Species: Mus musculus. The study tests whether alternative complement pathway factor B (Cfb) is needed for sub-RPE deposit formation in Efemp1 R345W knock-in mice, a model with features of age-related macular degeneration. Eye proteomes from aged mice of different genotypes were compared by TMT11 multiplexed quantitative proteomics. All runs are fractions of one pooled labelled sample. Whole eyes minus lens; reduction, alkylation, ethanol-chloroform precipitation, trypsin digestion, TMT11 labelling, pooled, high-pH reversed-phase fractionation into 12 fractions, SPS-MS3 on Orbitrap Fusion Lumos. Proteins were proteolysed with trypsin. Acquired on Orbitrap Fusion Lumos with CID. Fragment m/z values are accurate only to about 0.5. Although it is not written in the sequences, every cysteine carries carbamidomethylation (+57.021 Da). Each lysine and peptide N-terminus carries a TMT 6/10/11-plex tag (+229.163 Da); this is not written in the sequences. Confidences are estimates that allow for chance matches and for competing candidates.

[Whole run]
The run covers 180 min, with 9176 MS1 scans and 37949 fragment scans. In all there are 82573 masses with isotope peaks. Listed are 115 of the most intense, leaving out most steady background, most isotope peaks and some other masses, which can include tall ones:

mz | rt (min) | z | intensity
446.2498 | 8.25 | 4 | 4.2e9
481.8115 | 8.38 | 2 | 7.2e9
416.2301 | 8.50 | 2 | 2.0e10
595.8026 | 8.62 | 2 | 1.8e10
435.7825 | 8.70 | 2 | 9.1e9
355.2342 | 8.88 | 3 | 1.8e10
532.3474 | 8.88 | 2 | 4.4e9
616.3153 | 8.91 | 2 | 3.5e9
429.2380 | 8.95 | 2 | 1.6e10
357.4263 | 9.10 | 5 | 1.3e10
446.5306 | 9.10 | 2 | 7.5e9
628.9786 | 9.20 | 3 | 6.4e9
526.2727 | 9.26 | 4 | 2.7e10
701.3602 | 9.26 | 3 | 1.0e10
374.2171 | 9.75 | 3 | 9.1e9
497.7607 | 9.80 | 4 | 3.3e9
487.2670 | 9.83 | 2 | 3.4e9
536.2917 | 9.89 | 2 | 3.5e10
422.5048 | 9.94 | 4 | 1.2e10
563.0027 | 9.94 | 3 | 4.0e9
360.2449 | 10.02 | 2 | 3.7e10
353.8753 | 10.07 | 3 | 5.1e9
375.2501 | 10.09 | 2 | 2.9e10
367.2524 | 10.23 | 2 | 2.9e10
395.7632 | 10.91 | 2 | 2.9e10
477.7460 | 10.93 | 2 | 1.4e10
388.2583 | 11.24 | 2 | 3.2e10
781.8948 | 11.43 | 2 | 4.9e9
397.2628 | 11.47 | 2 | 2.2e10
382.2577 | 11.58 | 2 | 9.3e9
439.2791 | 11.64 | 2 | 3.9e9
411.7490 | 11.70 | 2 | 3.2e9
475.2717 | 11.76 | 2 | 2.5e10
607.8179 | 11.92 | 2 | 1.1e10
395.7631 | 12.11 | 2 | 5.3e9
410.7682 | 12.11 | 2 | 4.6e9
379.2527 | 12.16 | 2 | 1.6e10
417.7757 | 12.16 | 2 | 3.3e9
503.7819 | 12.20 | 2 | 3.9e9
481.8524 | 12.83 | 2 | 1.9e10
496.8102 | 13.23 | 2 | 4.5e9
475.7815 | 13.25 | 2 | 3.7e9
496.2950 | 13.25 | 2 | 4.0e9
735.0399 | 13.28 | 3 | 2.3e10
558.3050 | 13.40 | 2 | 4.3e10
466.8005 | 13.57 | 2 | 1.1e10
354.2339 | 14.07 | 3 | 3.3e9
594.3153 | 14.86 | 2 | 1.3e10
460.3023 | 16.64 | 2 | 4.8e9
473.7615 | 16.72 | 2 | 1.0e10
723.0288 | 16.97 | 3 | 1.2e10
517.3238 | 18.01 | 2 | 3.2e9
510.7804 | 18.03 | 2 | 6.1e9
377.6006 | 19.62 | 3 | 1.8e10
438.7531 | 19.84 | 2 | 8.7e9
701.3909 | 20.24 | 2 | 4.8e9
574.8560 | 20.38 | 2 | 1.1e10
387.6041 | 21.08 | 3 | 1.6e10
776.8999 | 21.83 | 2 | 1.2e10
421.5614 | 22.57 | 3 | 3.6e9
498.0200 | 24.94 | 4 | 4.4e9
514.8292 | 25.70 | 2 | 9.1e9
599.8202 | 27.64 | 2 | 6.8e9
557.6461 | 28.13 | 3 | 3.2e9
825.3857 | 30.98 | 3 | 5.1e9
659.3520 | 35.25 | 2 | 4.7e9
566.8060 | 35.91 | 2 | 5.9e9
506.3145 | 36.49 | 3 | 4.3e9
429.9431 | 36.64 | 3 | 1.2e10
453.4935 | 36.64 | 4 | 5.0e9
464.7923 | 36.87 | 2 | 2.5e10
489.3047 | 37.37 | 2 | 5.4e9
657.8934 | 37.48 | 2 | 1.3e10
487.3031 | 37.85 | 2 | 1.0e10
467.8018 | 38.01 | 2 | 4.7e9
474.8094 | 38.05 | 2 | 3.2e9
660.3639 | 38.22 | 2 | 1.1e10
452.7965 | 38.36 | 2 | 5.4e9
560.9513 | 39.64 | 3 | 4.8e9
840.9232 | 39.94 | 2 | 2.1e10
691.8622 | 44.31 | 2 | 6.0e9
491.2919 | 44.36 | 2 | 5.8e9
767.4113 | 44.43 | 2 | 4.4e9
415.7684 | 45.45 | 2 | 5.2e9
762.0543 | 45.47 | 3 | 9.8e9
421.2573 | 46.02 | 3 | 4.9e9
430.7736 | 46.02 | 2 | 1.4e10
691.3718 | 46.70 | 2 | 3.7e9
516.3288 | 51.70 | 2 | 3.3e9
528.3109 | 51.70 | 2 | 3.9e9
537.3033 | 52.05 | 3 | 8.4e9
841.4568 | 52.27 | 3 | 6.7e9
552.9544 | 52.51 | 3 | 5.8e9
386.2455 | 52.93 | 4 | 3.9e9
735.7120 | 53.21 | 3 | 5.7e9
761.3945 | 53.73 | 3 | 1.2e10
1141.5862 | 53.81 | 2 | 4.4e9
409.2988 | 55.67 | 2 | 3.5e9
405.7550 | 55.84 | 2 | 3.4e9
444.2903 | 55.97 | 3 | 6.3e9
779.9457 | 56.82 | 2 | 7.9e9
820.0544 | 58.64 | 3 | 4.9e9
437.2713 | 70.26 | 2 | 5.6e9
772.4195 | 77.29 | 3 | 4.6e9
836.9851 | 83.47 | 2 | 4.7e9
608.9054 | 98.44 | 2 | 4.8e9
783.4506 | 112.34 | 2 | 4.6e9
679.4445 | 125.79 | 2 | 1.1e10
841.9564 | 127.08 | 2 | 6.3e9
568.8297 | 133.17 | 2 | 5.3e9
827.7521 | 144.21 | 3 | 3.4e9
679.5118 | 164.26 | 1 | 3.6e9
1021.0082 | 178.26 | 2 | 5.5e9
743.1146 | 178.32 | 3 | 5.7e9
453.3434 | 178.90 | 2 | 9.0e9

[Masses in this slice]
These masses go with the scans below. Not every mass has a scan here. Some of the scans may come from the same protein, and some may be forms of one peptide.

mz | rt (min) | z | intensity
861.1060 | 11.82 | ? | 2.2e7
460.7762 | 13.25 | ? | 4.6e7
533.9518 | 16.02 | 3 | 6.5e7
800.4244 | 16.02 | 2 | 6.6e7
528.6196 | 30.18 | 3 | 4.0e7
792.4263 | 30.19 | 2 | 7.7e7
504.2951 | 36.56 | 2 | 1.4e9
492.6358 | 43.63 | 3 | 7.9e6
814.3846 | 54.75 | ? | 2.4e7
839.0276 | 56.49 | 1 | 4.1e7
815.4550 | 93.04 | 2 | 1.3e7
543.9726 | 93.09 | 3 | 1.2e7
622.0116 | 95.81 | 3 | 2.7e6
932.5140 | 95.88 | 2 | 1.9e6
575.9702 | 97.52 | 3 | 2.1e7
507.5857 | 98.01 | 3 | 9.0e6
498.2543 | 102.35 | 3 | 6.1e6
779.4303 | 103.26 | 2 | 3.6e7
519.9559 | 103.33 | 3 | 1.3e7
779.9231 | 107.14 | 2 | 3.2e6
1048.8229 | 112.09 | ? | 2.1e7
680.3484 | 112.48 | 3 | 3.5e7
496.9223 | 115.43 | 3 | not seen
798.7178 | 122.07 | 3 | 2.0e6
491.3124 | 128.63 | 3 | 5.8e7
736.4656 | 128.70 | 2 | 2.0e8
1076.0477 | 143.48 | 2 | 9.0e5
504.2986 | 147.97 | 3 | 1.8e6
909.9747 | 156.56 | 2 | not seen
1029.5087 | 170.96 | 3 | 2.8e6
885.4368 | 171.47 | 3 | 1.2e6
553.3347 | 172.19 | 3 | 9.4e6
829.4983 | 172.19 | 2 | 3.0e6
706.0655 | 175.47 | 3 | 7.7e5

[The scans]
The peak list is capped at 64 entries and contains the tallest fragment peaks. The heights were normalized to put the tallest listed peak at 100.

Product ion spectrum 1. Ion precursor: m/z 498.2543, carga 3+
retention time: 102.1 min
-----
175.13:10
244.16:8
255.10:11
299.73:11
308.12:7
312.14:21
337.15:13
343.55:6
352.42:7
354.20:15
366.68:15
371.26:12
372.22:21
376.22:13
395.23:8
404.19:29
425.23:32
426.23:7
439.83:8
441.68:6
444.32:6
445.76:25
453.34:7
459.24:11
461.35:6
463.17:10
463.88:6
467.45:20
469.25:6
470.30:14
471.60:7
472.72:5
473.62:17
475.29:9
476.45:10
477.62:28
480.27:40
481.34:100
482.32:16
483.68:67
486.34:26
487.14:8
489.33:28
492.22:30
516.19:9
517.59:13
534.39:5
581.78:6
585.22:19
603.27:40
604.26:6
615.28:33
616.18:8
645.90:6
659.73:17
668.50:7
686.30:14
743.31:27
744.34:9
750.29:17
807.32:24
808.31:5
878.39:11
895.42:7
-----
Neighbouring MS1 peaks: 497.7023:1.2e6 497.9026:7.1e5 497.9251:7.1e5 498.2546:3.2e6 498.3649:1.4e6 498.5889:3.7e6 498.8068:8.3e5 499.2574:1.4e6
Match: NDGSFGAW[+3.9949]LHR
Confidence: highly likely, 90%
Close rivals: none in contention
Marked peaks:
y8-H2O^2: 480.27
b4: 603.27
y4: 615.28
y3: 425.23
parent-H2O^3: 492.22
b6^2: 404.19
y8^2: 489.33
y6: 743.31
y7^2: 445.76
b6: 807.32
y2: 312.14
y6^2: 372.22
b4-H2O: 585.22
b10^2: 659.73
b5: 750.29
b5-H2O^2: 366.68
y5: 686.30
y9^2: 517.59
b2: 459.24
b7: 878.39
y1: 175.13
y6 iso1: 744.34
b3: 516.19
b6-H2O^2: 395.23
b7^2: 439.83
y4 iso1: 616.18
y3 iso1: 426.23
y4^2: 308.12
b4 iso1: 604.26
y5^2: 343.55
b6 iso1: 808.31

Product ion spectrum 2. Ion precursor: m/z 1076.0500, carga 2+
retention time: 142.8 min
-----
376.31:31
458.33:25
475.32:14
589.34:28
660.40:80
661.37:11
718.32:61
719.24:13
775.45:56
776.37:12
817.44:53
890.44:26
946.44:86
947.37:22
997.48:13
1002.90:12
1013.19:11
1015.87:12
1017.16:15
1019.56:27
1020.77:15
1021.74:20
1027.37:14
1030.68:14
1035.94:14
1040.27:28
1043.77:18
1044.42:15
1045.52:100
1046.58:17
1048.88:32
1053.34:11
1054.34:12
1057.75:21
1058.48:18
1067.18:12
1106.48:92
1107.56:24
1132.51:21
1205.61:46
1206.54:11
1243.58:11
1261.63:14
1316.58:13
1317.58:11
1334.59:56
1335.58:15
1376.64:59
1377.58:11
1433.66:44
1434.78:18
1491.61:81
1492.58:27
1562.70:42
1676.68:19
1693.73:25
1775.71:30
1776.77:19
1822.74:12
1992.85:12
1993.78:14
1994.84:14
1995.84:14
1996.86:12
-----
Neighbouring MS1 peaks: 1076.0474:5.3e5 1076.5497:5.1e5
Match: VEMEVEVSEDDANVK
Confidence: almost certain, 99%
Close rivals: none in contention
Marked peaks:
b7: 1045.52
y8: 1106.48
b6: 946.44
b11: 1491.61
y4: 660.40
b4: 718.32
b10: 1376.64
y10: 1334.59
y5: 775.45
b5: 817.44
y9: 1205.61
y11: 1433.66
y12: 1562.70
y1: 376.31
b14: 1775.71
y3 or b3: 589.34
b11 iso1: 1492.58
y7: 1019.56
y6: 890.44
y13: 1693.73
b2 or y2-NH3: 458.33
y8 iso1: 1107.56
b6 iso1: 947.37
b8: 1132.51
b13: 1676.68
b14 iso1: 1776.77
y11 iso1: 1434.78
b7 iso1: 1046.58
y10 iso1: 1335.58
b9: 1261.63
y2: 475.32
b4 iso1: 719.24
y10-H2O: 1316.58
y14: 1822.74
y5 iso1: 776.37
parent-H2O^2: 1067.18
y4 iso1: 661.37
b10 iso1: 1377.58
b9-H2O: 1243.58
y9 iso1: 1206.54

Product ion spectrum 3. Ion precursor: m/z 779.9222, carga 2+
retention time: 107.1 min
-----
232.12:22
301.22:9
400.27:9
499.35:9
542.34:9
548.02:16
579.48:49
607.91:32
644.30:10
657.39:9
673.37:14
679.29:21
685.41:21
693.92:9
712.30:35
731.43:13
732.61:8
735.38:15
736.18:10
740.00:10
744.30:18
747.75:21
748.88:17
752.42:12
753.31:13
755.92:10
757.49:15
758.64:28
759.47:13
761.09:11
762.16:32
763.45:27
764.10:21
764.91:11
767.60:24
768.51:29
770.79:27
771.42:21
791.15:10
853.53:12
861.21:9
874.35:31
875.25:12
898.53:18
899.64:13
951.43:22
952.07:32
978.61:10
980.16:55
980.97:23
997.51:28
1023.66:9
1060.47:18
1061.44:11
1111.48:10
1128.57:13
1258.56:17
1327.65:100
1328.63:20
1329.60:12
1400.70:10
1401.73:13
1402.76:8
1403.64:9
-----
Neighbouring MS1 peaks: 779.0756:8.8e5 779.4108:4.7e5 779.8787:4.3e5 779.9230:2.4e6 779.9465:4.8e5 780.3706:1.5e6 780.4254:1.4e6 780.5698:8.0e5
Match: AQLNELVNTN[+0.9840]GR
Confidence: almost certain, 98%
Close rivals: none in contention
Marked peaks:
b10: 1327.65
b5-NH3: 768.51
b7: 997.51
parent-H2O^2: 770.79
y2: 232.12
b10 iso1: 1328.63
b6: 898.53
y11: 1258.56
a5: 757.49
b6 iso1: 899.64
b8: 1111.48
y6-NH3: 644.30
b3: 542.34
b1: 301.22

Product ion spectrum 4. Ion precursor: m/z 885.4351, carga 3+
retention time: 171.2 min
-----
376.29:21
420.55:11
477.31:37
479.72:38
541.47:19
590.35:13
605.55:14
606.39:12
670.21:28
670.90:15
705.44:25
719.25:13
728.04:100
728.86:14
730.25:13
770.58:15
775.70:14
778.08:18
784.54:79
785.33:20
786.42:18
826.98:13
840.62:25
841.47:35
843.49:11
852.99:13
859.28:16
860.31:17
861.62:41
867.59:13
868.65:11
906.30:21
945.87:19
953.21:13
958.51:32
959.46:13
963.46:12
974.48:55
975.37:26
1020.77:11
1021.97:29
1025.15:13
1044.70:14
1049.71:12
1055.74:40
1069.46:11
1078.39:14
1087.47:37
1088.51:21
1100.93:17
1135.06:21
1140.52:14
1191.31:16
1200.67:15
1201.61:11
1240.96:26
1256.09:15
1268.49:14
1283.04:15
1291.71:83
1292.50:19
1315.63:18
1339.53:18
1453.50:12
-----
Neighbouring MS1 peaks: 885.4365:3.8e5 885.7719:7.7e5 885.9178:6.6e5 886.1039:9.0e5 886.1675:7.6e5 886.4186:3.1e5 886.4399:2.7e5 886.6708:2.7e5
Match: NNHNMLQEEDLIDEDDILVR
Confidence: almost certain, 99%
Close rivals: none in contention
Marked peaks:
b10^2: 728.04
b11^2: 784.54
y8: 974.48
y9: 1087.47
b6^2: 477.31
y8 iso1: 975.37
b19^2: 1240.96
y9 iso1: 1088.51
b7^2: 541.47
y11: 1315.63
b9: 1339.53
y7: 859.28
b18^2: 1191.31
y10: 1200.67
b16^2: 1078.39
y6: 730.25
b15^2: 1020.77
y10 iso1: 1201.61

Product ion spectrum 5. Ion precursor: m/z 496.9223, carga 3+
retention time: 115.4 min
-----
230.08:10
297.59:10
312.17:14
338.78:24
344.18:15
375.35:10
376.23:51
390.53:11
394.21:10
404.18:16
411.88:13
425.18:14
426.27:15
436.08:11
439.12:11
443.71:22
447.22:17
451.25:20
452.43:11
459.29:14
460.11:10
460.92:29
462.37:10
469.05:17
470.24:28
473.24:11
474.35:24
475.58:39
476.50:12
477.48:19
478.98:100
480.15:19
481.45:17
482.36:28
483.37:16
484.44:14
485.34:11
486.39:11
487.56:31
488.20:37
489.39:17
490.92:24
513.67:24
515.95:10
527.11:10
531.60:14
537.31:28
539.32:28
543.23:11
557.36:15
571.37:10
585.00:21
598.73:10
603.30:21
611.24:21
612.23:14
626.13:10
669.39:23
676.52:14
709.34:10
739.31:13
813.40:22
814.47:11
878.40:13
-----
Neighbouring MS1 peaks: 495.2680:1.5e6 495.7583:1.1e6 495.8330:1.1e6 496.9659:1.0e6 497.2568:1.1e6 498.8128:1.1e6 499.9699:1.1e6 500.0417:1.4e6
Relative to scan 1, this peptide measures about 4.00 Da lighter. The peaks in common include scan 1's b2, b4, b6^2, b7, y2 and y3. Shifted by that mass, divided by the ion's charge: that scan's y4 to 611.24, y6 to 739.31, y7^2 to 443.71, y8^2 to 487.56, y9^2 to 515.95.
Match: NDGSFGAWLHR
Confidence: almost certain, 99%
Close rivals: none in contention
Marked peaks:
a3: 488.20
y8^2: 487.56
y7^2: 443.71
b4: 603.30
y4: 611.24
b6^2: 404.18
b1: 344.18
b2: 459.29
y2: 312.17
y3: 425.18
b7: 878.40
y6: 739.31
y9^2: 515.95

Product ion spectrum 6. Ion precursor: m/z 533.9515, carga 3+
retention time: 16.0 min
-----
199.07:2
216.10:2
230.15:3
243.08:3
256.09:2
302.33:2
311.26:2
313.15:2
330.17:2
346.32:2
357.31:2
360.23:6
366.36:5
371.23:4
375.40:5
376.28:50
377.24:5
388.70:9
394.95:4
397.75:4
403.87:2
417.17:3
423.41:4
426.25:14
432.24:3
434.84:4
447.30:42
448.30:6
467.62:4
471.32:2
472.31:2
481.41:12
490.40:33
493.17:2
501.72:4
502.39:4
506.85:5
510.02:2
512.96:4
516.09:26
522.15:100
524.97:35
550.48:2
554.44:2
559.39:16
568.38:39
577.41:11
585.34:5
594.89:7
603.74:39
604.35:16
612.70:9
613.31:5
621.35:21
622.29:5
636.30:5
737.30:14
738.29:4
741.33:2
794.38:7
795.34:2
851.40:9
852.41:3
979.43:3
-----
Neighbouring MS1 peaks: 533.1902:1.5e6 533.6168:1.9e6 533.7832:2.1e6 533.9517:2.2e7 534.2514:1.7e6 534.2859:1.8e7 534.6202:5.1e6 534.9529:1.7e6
Match: SAM[+15.9949]TTGGQSSAK
Confidence: almost certain, 99%
Close rivals: none in contention
Marked peaks:
y1: 376.28
y2: 447.30
b11-H2O^2: 603.74
b10-H2O^2: 568.38
b9-H2O^2: 524.97
b8^2: 490.40
y4: 621.35
y4-NH3: 604.35
b7^2: 426.25
b5: 737.30
b8-H2O^2: 481.41
b10^2: 577.41
b11^2: 612.70
b6-H2O^2: 388.70
b7: 851.40
b6: 794.38
a2: 360.23
y2 iso1: 448.30
y1 iso1: 377.24
y4 iso1: 622.29
b4: 636.30
b6^2: 397.75
b5 iso1: 738.29
y7^2: 432.24
b8: 979.43
b7 iso1: 852.41
y4^2: 311.26
b6 iso1: 795.34
y6^2: 403.87

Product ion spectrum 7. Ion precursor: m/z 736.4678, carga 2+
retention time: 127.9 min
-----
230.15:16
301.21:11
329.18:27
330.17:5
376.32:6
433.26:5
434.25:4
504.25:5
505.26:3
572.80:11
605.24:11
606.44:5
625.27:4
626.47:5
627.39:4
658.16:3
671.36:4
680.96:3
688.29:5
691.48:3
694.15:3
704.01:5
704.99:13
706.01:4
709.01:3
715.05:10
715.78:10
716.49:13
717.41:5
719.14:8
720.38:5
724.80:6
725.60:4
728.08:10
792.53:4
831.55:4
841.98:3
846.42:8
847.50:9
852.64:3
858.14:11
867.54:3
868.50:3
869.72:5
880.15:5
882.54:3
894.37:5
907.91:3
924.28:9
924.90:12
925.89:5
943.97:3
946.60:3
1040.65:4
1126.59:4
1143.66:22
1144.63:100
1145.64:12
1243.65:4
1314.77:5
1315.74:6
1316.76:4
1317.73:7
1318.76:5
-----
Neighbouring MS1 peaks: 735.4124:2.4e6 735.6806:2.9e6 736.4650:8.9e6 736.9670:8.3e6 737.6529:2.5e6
Match: VPTVLQTAGK
Confidence: almost certain, 98%
Close rivals: none in contention
Marked peaks:
b1: 329.18
y9: 1143.66
a1: 301.21
y9^2: 572.80
y4: 605.24
y6: 846.42
y1: 376.32
y2: 433.26
y4 iso1: 606.44
b4: 626.47
y3: 504.25
y9-NH3: 1126.59
b6: 867.54

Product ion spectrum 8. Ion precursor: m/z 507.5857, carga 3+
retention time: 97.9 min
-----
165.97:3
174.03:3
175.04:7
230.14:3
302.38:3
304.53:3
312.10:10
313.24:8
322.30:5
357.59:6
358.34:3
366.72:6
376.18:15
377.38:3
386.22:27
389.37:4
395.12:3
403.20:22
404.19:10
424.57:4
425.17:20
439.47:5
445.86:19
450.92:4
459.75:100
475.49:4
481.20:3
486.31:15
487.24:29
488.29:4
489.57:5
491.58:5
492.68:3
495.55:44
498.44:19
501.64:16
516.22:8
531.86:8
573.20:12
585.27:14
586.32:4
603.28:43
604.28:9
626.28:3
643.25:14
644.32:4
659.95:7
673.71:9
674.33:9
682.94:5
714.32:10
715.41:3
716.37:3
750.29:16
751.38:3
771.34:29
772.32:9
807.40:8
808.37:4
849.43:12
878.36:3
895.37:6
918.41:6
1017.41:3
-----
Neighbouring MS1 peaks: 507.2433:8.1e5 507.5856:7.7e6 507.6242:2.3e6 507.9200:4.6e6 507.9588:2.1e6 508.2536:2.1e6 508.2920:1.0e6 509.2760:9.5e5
Compared with scan 5, the neutral mass is about 31.99 Da heavier. Shared peaks include that scan's b4, b7, y2 and y3. Shifted by that mass, divided by the ion's charge: that scan's y4 to 643.25, y6 to 771.34, y7^2 to 459.75, y9^2 to 531.86.
Match: NDGSFGAW[+31.9898]LHR
Confidence: highly likely, 90%
Close rivals: none in contention
Marked peaks:
y7^2: 459.75
b4: 603.28
y6: 771.34
y6^2: 386.22
y3: 425.17
parent-H2O^3: 501.64
b5: 750.29
b5^2: 376.18
b4-H2O: 585.27
y4: 643.25
y2: 312.10
y5: 714.32
b10^2: 673.71
b4 iso1: 604.28
y6 iso1: 772.32
y9^2: 531.86
b6: 807.40
b3: 516.22
y1: 175.04
y7: 918.41
b5-H2O^2: 366.72
y5^2: 357.59
y4 iso1: 644.32
b6 iso1: 808.37
b4-H2O iso1: 586.32
b5 iso1: 751.38
b7: 878.36
y5 iso1: 715.41
y4-NH3: 626.28
b6-H2O^2: 395.12

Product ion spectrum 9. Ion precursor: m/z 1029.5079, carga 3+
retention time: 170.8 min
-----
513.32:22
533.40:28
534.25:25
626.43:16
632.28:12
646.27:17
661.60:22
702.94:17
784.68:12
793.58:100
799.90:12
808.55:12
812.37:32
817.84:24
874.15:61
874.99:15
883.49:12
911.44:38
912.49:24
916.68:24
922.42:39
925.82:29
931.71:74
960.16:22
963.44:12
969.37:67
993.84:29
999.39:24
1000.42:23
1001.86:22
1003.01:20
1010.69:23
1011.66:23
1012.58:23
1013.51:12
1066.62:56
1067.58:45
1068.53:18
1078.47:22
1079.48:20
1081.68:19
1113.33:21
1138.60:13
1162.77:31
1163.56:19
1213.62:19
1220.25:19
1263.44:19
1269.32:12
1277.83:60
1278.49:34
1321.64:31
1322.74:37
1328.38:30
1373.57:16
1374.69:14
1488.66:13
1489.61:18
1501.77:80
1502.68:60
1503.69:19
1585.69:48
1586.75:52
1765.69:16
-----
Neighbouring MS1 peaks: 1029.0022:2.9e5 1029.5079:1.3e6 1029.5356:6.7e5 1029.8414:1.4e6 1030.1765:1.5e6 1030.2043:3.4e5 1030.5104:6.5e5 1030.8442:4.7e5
Match: ALVIGEVTSGGCQPPQTYHVDDTHLY
Confidence: almost certain, 99%
Close rivals: none in contention
Marked peaks:
y13^2: 793.58
b13: 1501.77
b24^3: 931.71
b25^3: 969.37
b13 iso1: 1502.68
b22^2: 1277.83
y13 iso1: 1586.75
y13: 1585.69
b7: 911.44
b6: 812.37
b20^2: 1162.77
b23^2 or y24-H2O^2: 1328.38
y4: 533.40
y8: 999.39
b3: 513.32
b19^2: 1113.33
y10: 1263.44
b11: 1213.62
b9-H2O: 1081.68
b21^2: 1220.25
b12 or y11-H2O: 1373.57
b4: 626.43
y12: 1488.66
y10^2: 632.28
b14^2: 799.90

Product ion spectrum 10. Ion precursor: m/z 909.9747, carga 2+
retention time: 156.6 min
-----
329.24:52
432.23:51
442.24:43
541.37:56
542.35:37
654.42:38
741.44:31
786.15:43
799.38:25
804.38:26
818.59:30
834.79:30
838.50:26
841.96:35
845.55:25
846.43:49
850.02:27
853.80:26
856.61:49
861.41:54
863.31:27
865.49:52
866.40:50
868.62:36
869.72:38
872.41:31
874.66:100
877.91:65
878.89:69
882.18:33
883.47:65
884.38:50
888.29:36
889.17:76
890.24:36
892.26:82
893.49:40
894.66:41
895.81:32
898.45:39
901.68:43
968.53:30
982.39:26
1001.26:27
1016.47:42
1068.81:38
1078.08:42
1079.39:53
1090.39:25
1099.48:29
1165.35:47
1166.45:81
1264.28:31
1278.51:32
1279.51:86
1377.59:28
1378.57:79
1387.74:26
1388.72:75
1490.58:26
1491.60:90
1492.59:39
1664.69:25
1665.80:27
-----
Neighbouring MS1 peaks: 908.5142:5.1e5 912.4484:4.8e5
Match: VIVLSGLCSNDCPR
Confidence: more likely than not, 75%
Close rivals: another sequence or form, less likely, 25%
Marked peaks:
b3: 541.37
b1: 329.24
y3: 432.23
y10: 1165.35
b2: 442.24
b4: 654.42
y11: 1278.51
b5: 741.44
y12: 1377.59
b11: 1387.74
y13: 1490.58

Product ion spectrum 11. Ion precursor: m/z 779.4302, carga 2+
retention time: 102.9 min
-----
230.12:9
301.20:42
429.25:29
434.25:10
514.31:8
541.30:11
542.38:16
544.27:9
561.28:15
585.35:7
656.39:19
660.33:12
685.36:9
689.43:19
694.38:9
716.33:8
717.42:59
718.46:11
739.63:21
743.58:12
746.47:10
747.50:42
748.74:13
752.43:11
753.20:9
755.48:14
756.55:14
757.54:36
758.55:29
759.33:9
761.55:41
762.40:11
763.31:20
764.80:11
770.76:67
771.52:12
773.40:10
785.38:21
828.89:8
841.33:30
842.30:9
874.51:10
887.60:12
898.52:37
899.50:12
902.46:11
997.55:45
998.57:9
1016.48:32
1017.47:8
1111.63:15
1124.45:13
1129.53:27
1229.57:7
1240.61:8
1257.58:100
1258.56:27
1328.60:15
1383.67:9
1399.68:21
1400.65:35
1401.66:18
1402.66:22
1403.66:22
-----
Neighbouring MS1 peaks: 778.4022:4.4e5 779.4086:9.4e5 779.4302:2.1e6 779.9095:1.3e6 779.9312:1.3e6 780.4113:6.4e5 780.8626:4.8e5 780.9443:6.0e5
Compared with scan 3, this peptide measures about 0.98 Da lighter. The peaks in common include scan 3's b1, b3, b6, b7 and b8.
Match: AQLNELVNTNGR
Confidence: almost certain, 99%
Close rivals: none in contention
Marked peaks:
y11: 1257.58
parent-H2O^2: 770.76
b7: 997.55
b1: 301.20
b6: 898.52
y9: 1016.48
b2: 429.25
y11 iso1: 1258.56
y10: 1129.53
b5: 785.38
b4: 656.39
b3: 542.38
b8: 1111.63
y5: 561.28
b6 iso1: 899.50
y6: 660.33
y8: 902.46
y7: 773.40
b11: 1383.67
y5-NH3: 544.27
b7 iso1: 998.57
a3: 514.31
y9 iso1: 1017.47
y11-NH3: 1240.61

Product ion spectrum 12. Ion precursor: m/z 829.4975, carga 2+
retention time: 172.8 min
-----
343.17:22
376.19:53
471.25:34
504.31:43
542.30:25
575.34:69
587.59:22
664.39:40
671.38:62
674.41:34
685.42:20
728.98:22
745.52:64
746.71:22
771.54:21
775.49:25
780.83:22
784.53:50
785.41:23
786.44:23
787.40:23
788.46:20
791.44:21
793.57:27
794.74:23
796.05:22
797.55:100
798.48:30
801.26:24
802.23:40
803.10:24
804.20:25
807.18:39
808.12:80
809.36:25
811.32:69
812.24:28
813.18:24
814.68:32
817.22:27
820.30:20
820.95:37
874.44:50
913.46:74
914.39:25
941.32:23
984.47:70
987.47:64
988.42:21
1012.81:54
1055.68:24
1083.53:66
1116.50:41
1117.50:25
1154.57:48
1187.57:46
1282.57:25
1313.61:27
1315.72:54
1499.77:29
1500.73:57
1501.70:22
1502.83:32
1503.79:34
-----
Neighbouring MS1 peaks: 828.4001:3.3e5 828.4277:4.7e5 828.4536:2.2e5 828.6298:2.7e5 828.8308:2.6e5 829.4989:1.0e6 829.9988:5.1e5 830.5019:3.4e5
Match: LQAELEAVAQK
Confidence: almost certain, 99%
Close rivals: none in contention
Marked peaks:
b6: 913.46
b7: 984.47
y3: 575.34
b8: 1083.53
y7: 987.47
y5: 745.52
b4: 671.38
y10: 1315.72
y1: 376.19
b5: 784.53
y6: 874.44
b9: 1154.57
y9: 1187.57
y2: 504.31
y8: 1116.50
b2: 471.25
y4: 674.41
b6 iso1: 914.39
y8 iso1: 1117.50
b3: 542.30
b10: 1282.57
b5 iso1: 785.41
y5 iso1: 746.71
b1: 343.17
y7 iso1: 988.42
parent-H2O^2: 820.30

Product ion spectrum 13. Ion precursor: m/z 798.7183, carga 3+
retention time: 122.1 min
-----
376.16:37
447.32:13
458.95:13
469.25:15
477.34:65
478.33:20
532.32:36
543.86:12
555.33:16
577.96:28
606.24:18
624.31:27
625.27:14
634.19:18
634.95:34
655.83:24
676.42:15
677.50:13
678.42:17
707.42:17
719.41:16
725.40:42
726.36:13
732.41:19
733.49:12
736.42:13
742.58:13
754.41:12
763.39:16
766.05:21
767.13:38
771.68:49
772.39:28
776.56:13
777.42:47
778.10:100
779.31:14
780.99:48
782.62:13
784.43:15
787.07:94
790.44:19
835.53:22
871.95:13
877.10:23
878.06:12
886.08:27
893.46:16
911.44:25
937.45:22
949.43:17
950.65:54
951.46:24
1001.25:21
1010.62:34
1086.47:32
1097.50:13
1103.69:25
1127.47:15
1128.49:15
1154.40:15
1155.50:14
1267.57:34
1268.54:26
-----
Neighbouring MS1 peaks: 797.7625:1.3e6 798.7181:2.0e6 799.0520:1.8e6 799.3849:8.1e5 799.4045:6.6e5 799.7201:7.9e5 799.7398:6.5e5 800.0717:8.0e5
Match: VFAENM[+15.9949]CGLSEDATM[+15.9949]TK
Confidence: almost certain, 99%
Close rivals: none in contention
Marked peaks:
y2: 477.34
y4: 725.40
y1: 376.16
b9: 1267.57
b5-H2O: 772.39
b8^2: 577.96
b14^2: 886.08
y3: 624.31
b9 iso1: 1268.54
y6: 911.44
b14-H2O^2: 877.10
b13^2: 835.53
b6: 937.45
y2 iso1: 478.33
b5: 790.44
b9^2: 634.19
y6-H2O: 893.46
b4: 676.42
y8: 1127.47
b8: 1154.40
y3 iso1: 625.27
y4 iso1: 726.36
b11^2: 742.58
b7: 1097.50

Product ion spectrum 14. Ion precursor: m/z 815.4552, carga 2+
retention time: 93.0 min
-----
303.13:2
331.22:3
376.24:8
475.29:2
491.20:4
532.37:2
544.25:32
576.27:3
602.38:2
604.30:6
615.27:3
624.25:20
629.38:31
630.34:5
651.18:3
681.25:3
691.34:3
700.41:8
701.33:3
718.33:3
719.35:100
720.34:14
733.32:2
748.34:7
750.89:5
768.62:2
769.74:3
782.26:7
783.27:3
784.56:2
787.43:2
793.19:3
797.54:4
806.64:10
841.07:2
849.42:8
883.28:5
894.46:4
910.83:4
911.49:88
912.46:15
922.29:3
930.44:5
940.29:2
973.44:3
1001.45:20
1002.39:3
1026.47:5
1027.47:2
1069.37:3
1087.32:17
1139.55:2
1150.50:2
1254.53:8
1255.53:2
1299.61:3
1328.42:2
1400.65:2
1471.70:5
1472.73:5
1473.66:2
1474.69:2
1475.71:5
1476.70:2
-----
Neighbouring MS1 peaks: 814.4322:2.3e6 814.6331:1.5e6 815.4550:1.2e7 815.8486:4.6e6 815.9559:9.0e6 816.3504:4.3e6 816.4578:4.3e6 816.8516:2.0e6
Match: TCLDPNAPGVK
Confidence: almost certain, 99%
Close rivals: none in contention
Marked peaks:
b4: 719.35
y7: 911.49
y4: 629.38
b7: 1001.45
b4 iso1: 720.34
parent-H2O^2: 806.64
y1: 376.24
b10: 1254.53
y5: 700.41
b3: 604.30
y8: 1026.47
y4 iso1: 630.34
b6: 930.44
b2: 491.20
y7-NH3: 894.46
a4: 691.34
b7 iso1: 1002.39
y10: 1299.61
a7: 973.44
b1: 331.22
a3: 576.27
y9: 1139.55
b10 iso1: 1255.53
a1: 303.13
y8 iso1: 1027.47
y2: 475.29
y3: 532.37

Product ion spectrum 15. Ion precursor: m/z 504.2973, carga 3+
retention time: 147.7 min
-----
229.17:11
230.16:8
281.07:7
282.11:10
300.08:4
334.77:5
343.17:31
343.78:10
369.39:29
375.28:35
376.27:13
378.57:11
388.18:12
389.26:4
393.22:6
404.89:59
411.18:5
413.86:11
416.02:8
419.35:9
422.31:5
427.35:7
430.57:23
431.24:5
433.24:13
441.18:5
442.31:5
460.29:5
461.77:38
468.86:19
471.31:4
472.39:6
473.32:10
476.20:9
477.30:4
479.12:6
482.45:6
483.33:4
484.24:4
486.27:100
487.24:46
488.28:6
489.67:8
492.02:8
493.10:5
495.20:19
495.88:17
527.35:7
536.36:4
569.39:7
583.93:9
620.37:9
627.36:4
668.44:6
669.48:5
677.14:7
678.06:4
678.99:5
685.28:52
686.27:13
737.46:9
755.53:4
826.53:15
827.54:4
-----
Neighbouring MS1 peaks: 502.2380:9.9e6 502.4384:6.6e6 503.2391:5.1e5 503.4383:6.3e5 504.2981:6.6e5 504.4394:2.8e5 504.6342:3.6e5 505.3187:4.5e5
Match: LLIVSAPDPSNR
Confidence: almost certain, 99%
Close rivals: none in contention
Marked peaks:
b6-H2O^2: 404.89
y6: 685.28
b1 or y6^2: 343.17
b6: 826.53
y6 iso1: 686.27
y7^2 or b5^2: 378.57
y4: 473.32
b5-H2O: 737.46
b3: 569.39
b4: 668.44
y8^2: 422.31
b6 iso1: 827.54
b5: 755.53

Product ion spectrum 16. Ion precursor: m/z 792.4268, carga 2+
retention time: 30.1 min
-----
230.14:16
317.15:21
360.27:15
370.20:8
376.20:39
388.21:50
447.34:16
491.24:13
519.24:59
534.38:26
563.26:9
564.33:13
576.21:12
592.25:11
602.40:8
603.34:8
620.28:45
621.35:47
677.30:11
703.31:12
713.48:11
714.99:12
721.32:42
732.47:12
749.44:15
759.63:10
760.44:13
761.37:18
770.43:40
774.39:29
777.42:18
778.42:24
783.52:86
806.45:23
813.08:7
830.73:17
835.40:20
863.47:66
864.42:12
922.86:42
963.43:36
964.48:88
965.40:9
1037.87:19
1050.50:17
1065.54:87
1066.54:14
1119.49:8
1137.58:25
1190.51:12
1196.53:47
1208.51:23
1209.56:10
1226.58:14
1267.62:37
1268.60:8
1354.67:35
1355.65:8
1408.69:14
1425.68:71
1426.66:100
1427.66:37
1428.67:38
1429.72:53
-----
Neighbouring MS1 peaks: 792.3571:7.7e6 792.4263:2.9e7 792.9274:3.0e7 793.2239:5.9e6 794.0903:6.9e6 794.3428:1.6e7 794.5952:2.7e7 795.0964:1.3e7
Against scan 6, the neutral mass is about 15.99 Da lighter. Recurring here: scan 6's y1, y2 and y4. Moved by the same mass: that scan's b4 to 620.28, b5 to 721.32, b6 to 778.42, b7 to 835.40, b8 to 963.43.
Match: SAMTTGGQSSAK
Confidence: almost certain, 99%
Close rivals: none in contention
Marked peaks:
y8: 964.48
y9: 1065.54
parent-H2O^2: 783.52
y7: 863.47
b3: 519.24
b2: 388.21
y4: 621.35
y10: 1196.53
b4: 620.28
b5: 721.32
y1: 376.20
y11: 1267.62
b8: 963.43
y3: 534.38
b10: 1137.58
b6: 778.42
y6: 806.45
b11: 1208.51
b1: 317.15
b7: 835.40
b9: 1050.50
y2: 447.34
y5: 749.44
a2: 360.27
y9 iso1: 1066.54
b6-H2O: 760.44
a3: 491.24
y7 iso1: 864.42
b11-H2O: 1190.51
b5-H2O: 703.31
y5-NH3: 732.47
a4: 592.25
b11 iso1: 1209.56
y8 iso1: 965.40
b2-H2O: 370.20
y4-H2O: 603.34
b4-H2O: 602.40
y11 iso1: 1268.60
b10-H2O: 1119.49

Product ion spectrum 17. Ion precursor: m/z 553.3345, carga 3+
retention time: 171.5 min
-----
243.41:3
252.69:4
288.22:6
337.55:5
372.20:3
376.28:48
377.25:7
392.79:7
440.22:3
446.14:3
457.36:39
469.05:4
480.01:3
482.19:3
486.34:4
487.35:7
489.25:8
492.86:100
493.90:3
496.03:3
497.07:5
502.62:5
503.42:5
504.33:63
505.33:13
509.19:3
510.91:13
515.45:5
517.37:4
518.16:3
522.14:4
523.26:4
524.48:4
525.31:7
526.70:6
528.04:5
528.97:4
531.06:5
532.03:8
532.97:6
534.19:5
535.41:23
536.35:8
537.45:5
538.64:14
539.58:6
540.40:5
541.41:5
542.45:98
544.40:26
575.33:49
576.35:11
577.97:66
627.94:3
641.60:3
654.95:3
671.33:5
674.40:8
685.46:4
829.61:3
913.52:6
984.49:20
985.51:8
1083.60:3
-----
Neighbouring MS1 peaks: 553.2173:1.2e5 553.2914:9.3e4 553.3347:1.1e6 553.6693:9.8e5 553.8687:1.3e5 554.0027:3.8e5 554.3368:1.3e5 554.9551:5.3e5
Same neutral mass as scan 12, in a different charge state. Recurring here: scan 12's b4, b6, b7, b8, y1, y2, y3 and y4.
Match: LQAELEAVAQK
Confidence: almost certain, 99%
Close rivals: none in contention
Marked peaks:
b7^2: 492.86
b8^2: 542.45
b9^2: 577.97
y2: 504.33
y3: 575.33
y1: 376.28
b6^2: 457.36
b7: 984.49
y2 iso1: 505.33
y3 iso1: 576.35
b7 iso1: 985.51
y4: 674.40
b5^2: 392.79
y1 iso1: 377.25
b3-NH3: 525.31
b6: 913.52
b4: 671.33
y2-H2O: 486.34
y2^2: 252.69
b8: 1083.60

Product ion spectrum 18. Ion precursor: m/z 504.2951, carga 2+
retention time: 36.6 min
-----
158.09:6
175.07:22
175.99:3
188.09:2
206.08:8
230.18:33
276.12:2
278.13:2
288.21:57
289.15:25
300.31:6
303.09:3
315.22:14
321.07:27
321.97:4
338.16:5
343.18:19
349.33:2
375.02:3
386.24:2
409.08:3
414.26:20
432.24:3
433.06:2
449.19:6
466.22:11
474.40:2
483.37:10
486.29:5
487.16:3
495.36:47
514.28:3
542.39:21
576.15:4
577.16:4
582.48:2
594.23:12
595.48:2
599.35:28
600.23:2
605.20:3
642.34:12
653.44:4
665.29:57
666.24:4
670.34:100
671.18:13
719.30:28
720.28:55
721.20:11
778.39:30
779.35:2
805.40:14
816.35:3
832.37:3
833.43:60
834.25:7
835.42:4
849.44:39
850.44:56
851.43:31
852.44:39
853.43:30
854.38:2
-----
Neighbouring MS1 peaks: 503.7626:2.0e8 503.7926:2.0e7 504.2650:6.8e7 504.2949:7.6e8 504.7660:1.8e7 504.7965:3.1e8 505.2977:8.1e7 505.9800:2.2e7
Match: LAQGAYR
Confidence: almost certain, 99%
Close rivals: none in contention
Marked peaks:
b5: 670.34
b6: 833.43
y6: 665.29
parent-H2O^2: 495.36
b4: 599.35
y2-NH3: 321.07
y1: 175.07
b3: 542.39
b2: 414.26
b1: 343.18
a1: 315.22
a6: 805.40
b5 iso1: 671.18
y5: 594.23
a5: 642.34
y4: 466.22
b6 iso1: 834.25
y4-NH3: 449.19
y1-NH3: 158.09
y2: 338.16
y6 iso1: 666.24
y3: 409.08
b6-NH3: 816.35
a3: 514.28
a2: 386.24
b4 iso1: 600.23

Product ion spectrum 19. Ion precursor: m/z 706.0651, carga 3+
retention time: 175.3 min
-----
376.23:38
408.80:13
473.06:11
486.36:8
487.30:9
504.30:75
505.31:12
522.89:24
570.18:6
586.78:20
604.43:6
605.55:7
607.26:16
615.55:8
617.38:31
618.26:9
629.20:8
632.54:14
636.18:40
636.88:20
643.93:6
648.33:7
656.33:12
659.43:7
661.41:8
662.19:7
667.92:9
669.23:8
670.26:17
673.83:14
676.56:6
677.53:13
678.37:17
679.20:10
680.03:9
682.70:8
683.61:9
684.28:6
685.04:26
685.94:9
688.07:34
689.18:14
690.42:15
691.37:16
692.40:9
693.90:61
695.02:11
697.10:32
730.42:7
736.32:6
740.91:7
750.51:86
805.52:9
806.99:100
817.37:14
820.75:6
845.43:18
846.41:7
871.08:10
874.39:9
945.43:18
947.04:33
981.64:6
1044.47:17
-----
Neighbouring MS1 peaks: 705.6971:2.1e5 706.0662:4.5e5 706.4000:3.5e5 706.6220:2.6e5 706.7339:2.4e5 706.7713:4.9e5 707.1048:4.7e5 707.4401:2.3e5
Match: ECQGLQVQVDLLQK
Confidence: almost certain, 99%
Close rivals: none in contention
Marked peaks:
b12^2: 806.99
b11^2: 750.51
y2: 504.30
b10^2: 693.90
b9^2: 636.18
y1: 376.23
y3: 617.38
b10-H2O^2: 685.04
b7^2: 522.89
b8^2 or y8^2: 586.78
b6: 945.43
y5: 845.43
b7: 1044.47
b5: 817.37
y2 iso1: 505.31
y2-NH3: 487.30
y3 iso1: 618.26
b3-H2O: 629.20
y2-H2O: 486.36
y5 iso1: 846.41
y4: 730.42

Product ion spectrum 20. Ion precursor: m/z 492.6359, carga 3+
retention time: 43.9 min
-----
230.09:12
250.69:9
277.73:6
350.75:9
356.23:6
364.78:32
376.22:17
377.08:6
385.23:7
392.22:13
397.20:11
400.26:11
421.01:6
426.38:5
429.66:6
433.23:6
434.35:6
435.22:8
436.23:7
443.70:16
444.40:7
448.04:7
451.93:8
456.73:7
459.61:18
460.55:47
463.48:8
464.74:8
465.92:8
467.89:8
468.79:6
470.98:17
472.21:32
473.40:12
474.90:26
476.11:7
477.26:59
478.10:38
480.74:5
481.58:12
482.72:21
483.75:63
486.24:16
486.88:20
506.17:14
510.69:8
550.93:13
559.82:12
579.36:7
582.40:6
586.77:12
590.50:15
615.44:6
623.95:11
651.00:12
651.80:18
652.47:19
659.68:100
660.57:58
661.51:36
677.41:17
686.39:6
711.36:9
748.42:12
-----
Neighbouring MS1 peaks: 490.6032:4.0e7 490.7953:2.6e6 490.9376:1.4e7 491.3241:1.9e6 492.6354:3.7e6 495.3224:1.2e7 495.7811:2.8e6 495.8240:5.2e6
Match: NRVEASITK
Confidence: almost certain, 99%
Close rivals: none in contention
Marked peaks:
y2: 477.26
a2: 472.21
b4^2: 364.78
parent-H2O^3: 486.88
y1: 376.22
y4: 677.41
b6^2: 443.70
y3: 590.50
b8^2: 550.93
y5: 748.42
b5^2: 400.26
b2^2: 250.69
b3-NH3: 582.40
y1 iso1: 377.08

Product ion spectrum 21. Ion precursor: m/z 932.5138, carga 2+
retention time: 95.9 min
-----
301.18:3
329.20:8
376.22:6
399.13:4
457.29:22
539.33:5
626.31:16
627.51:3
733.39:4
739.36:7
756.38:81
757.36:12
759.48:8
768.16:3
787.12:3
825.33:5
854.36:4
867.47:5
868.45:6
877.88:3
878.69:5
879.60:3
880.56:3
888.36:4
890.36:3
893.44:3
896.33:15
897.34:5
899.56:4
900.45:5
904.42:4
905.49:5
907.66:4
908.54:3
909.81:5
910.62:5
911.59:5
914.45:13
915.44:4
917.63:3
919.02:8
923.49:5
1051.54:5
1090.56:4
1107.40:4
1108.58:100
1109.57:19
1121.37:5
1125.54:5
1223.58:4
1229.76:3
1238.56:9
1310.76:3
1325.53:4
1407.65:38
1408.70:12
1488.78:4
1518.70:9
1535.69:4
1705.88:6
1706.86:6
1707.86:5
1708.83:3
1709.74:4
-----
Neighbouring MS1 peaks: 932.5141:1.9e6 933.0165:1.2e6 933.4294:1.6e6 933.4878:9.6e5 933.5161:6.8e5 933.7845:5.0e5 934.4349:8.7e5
Match: VQPSDGPSQISYK
Confidence: almost certain, 99%
Close rivals: none in contention
Marked peaks:
y8: 1108.58
b5: 756.38
y11: 1407.65
b2: 457.29
y8 iso1: 1109.57
y3: 626.31
y11 iso1: 1408.70
b5 iso1: 757.36
y12-NH3: 1518.70
b10: 1238.56
b1: 329.20
y1: 376.22
y7: 1051.54
y5: 867.47
y2: 539.33
parent-H2O^2: 923.49
b9: 1125.54
y8-H2O: 1090.56
b11: 1325.53
b12: 1488.78
y9: 1223.58
y12: 1535.69
y10: 1310.76
y3 iso1: 627.51
a1: 301.18
b7-NH3: 893.44

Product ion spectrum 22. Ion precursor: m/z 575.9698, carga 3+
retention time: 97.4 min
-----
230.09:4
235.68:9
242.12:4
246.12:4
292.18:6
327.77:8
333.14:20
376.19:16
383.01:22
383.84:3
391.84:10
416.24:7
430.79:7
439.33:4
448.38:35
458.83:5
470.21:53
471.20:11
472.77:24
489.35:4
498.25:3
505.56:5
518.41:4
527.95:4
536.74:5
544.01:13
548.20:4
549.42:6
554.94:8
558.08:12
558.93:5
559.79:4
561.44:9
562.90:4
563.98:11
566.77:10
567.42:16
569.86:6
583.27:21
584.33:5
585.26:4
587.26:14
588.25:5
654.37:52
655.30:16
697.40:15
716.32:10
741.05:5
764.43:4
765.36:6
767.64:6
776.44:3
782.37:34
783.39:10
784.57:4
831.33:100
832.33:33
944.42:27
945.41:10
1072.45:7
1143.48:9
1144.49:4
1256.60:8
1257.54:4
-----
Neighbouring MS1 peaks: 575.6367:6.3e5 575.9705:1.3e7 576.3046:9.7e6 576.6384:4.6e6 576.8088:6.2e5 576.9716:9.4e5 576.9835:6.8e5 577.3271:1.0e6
Match: ELDEDIQAIHSAR
Confidence: almost certain, 99%
Close rivals: none in contention
Marked peaks:
b5: 831.33
y4: 470.21
y6: 654.37
y8^2: 448.38
y7: 782.37
b5 iso1: 832.33
b6: 944.42
b6^2: 472.77
y5: 583.27
y3: 333.14
y6 iso1: 655.30
b10^2: 697.40
b3: 587.26
y4 iso1: 471.20
y7 iso1: 783.39
y7^2: 391.84
b6 iso1: 945.41
b4: 716.32
y10-H2O^2: 561.44
b8: 1143.48
y4^2: 235.68
b9: 1256.60
y6^2: 327.77
b7: 1072.45
y7-NH3: 765.36
y5^2: 292.18
b7^2: 536.74
b11^2: 741.05
y5 iso1: 584.33
b3 iso1: 588.25
y8-H2O^2: 439.33
y2: 246.12
b9 iso1: 1257.54
b8 iso1: 1144.49
b12^2: 776.44

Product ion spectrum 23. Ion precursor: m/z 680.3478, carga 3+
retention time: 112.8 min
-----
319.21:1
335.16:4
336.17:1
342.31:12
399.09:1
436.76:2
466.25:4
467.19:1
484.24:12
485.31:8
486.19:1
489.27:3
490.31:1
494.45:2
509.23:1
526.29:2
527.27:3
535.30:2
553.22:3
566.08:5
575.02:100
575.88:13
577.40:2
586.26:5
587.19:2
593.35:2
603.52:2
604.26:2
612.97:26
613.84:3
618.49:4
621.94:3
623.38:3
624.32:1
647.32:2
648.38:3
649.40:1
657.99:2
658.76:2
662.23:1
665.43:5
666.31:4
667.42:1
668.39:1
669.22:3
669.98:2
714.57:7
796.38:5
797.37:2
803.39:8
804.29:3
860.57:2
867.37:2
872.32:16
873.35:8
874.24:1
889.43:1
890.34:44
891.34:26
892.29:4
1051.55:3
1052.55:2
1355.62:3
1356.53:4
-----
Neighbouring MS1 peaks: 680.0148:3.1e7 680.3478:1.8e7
Match: EEDEASPPSALPPGLGSR isolated at M+1
Confidence: almost certain, 99%
Close rivals: none in contention
Marked peaks:
y12^2: 575.02
b6: 890.34
b10-H2O^2: 612.97
b6 iso1: 891.34
b6-H2O: 872.32
y7^2: 342.31
b5: 803.39
b6-H2O iso1: 873.35
y8: 796.38
y7-H2O: 665.43
y13^2: 618.49
b11: 1355.62
b10^2: 621.94
y5: 489.27
b5 iso1: 804.29
y11: 1051.55
y8 iso1: 797.37
y11 iso1: 1052.55
b15^2: 860.57
y11^2: 526.29
y5 iso1: 490.31

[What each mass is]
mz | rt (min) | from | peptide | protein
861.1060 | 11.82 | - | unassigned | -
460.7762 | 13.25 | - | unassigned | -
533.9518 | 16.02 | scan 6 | SAM[+15.9949]TTGGQSSAK | Mybpc1
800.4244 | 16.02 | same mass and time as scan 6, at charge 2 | SAM[+15.9949]TTGGQSSAK | Mybpc1
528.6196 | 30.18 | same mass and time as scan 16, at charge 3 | SAMTTGGQSSAK | Mybpc1
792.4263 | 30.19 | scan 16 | SAMTTGGQSSAK | Mybpc1
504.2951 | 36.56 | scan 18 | LAQGAYR | Rbp3
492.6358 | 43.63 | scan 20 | NRVEASITK | C4b (or a close relative)
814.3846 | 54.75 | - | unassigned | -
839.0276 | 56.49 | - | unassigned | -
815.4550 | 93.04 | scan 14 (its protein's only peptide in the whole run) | TCLDPNAPGVK | Ppbp (rests on one peptide)
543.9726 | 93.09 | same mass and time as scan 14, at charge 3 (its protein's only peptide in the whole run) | TCLDPNAPGVK | Ppbp (rests on one peptide)
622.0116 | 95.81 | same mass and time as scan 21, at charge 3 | VQPSDGPSQISYK | Evpl
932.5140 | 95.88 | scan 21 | VQPSDGPSQISYK | Evpl
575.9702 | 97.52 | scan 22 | ELDEDIQAIHSAR | Evpl
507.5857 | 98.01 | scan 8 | NDGSFGAW[+31.9898]LHR | C4b
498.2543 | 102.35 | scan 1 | NDGSFGAW[+3.9949]LHR | C4b
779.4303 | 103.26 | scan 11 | AQLNELVNTNGR | Evpl
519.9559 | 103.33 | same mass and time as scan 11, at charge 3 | AQLNELVNTNGR | Evpl
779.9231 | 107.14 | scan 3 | AQLNELVNTN[+0.9840]GR | Evpl
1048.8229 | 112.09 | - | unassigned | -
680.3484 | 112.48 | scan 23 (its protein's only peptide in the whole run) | EEDEASPPSALPPGLGSR isolated at M+1 | Mybpc1 (rests on one peptide)
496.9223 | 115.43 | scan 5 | NDGSFGAWLHR | C4b
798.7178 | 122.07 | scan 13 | VFAENM[+15.9949]CGLSEDATM[+15.9949]TK | Mybpc1
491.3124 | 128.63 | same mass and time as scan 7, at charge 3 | VPTVLQTAGK | Rbp3
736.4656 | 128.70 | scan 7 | VPTVLQTAGK | Rbp3
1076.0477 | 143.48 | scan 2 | VEMEVEVSEDDANVK | Mybpc1
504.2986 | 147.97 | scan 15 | LLIVSAPDPSNR | Srpx2
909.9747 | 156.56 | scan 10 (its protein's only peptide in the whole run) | VIVLSGLCSNDCPR (uncertain) | Itfg1, if the peptide is right (rests on one peptide)
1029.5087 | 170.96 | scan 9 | ALVIGEVTSGGCQPPQTYHVDDTHLY | Rbp3
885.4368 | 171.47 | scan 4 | NNHNMLQEEDLIDEDDILVR | C4b
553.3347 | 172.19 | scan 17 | LQAELEAVAQK | Evpl
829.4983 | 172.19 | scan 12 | LQAELEAVAQK | Evpl
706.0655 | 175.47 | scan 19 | ECQGLQVQVDLLQK | Evpl

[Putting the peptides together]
- Scans 1, 4, 5, 8 and 20: 3 peptides of Complement C4-B (C4b, P01029). These scans cover residues 754-773, 1058-1068 and 1162-1170 of its 1738 residues. 1 of the peptides could also come from a close relative.
- Scans 2, 6, 13 and 16: 3 peptides of Myosin-binding protein C, slow-type (Mybpc1, A0A571BEN1). These scans cover residues 346-360, 401-412 and 974-990 of its 1139 residues.
- Scans 3, 11, 12, 17, 19, 21 and 22: 5 peptides of Envoplakin (Evpl, Q9D952). These scans cover residues 774-786, 889-901, 990-1000, 1276-1287 and 1499-1512 of its 2035 residues.
- Scans 7, 9 and 18: 3 peptides of Retinol-binding protein 3 (Rbp3, P49194). These scans cover residues 666-672, 935-944 and 1162-1187 of its 1234 residues.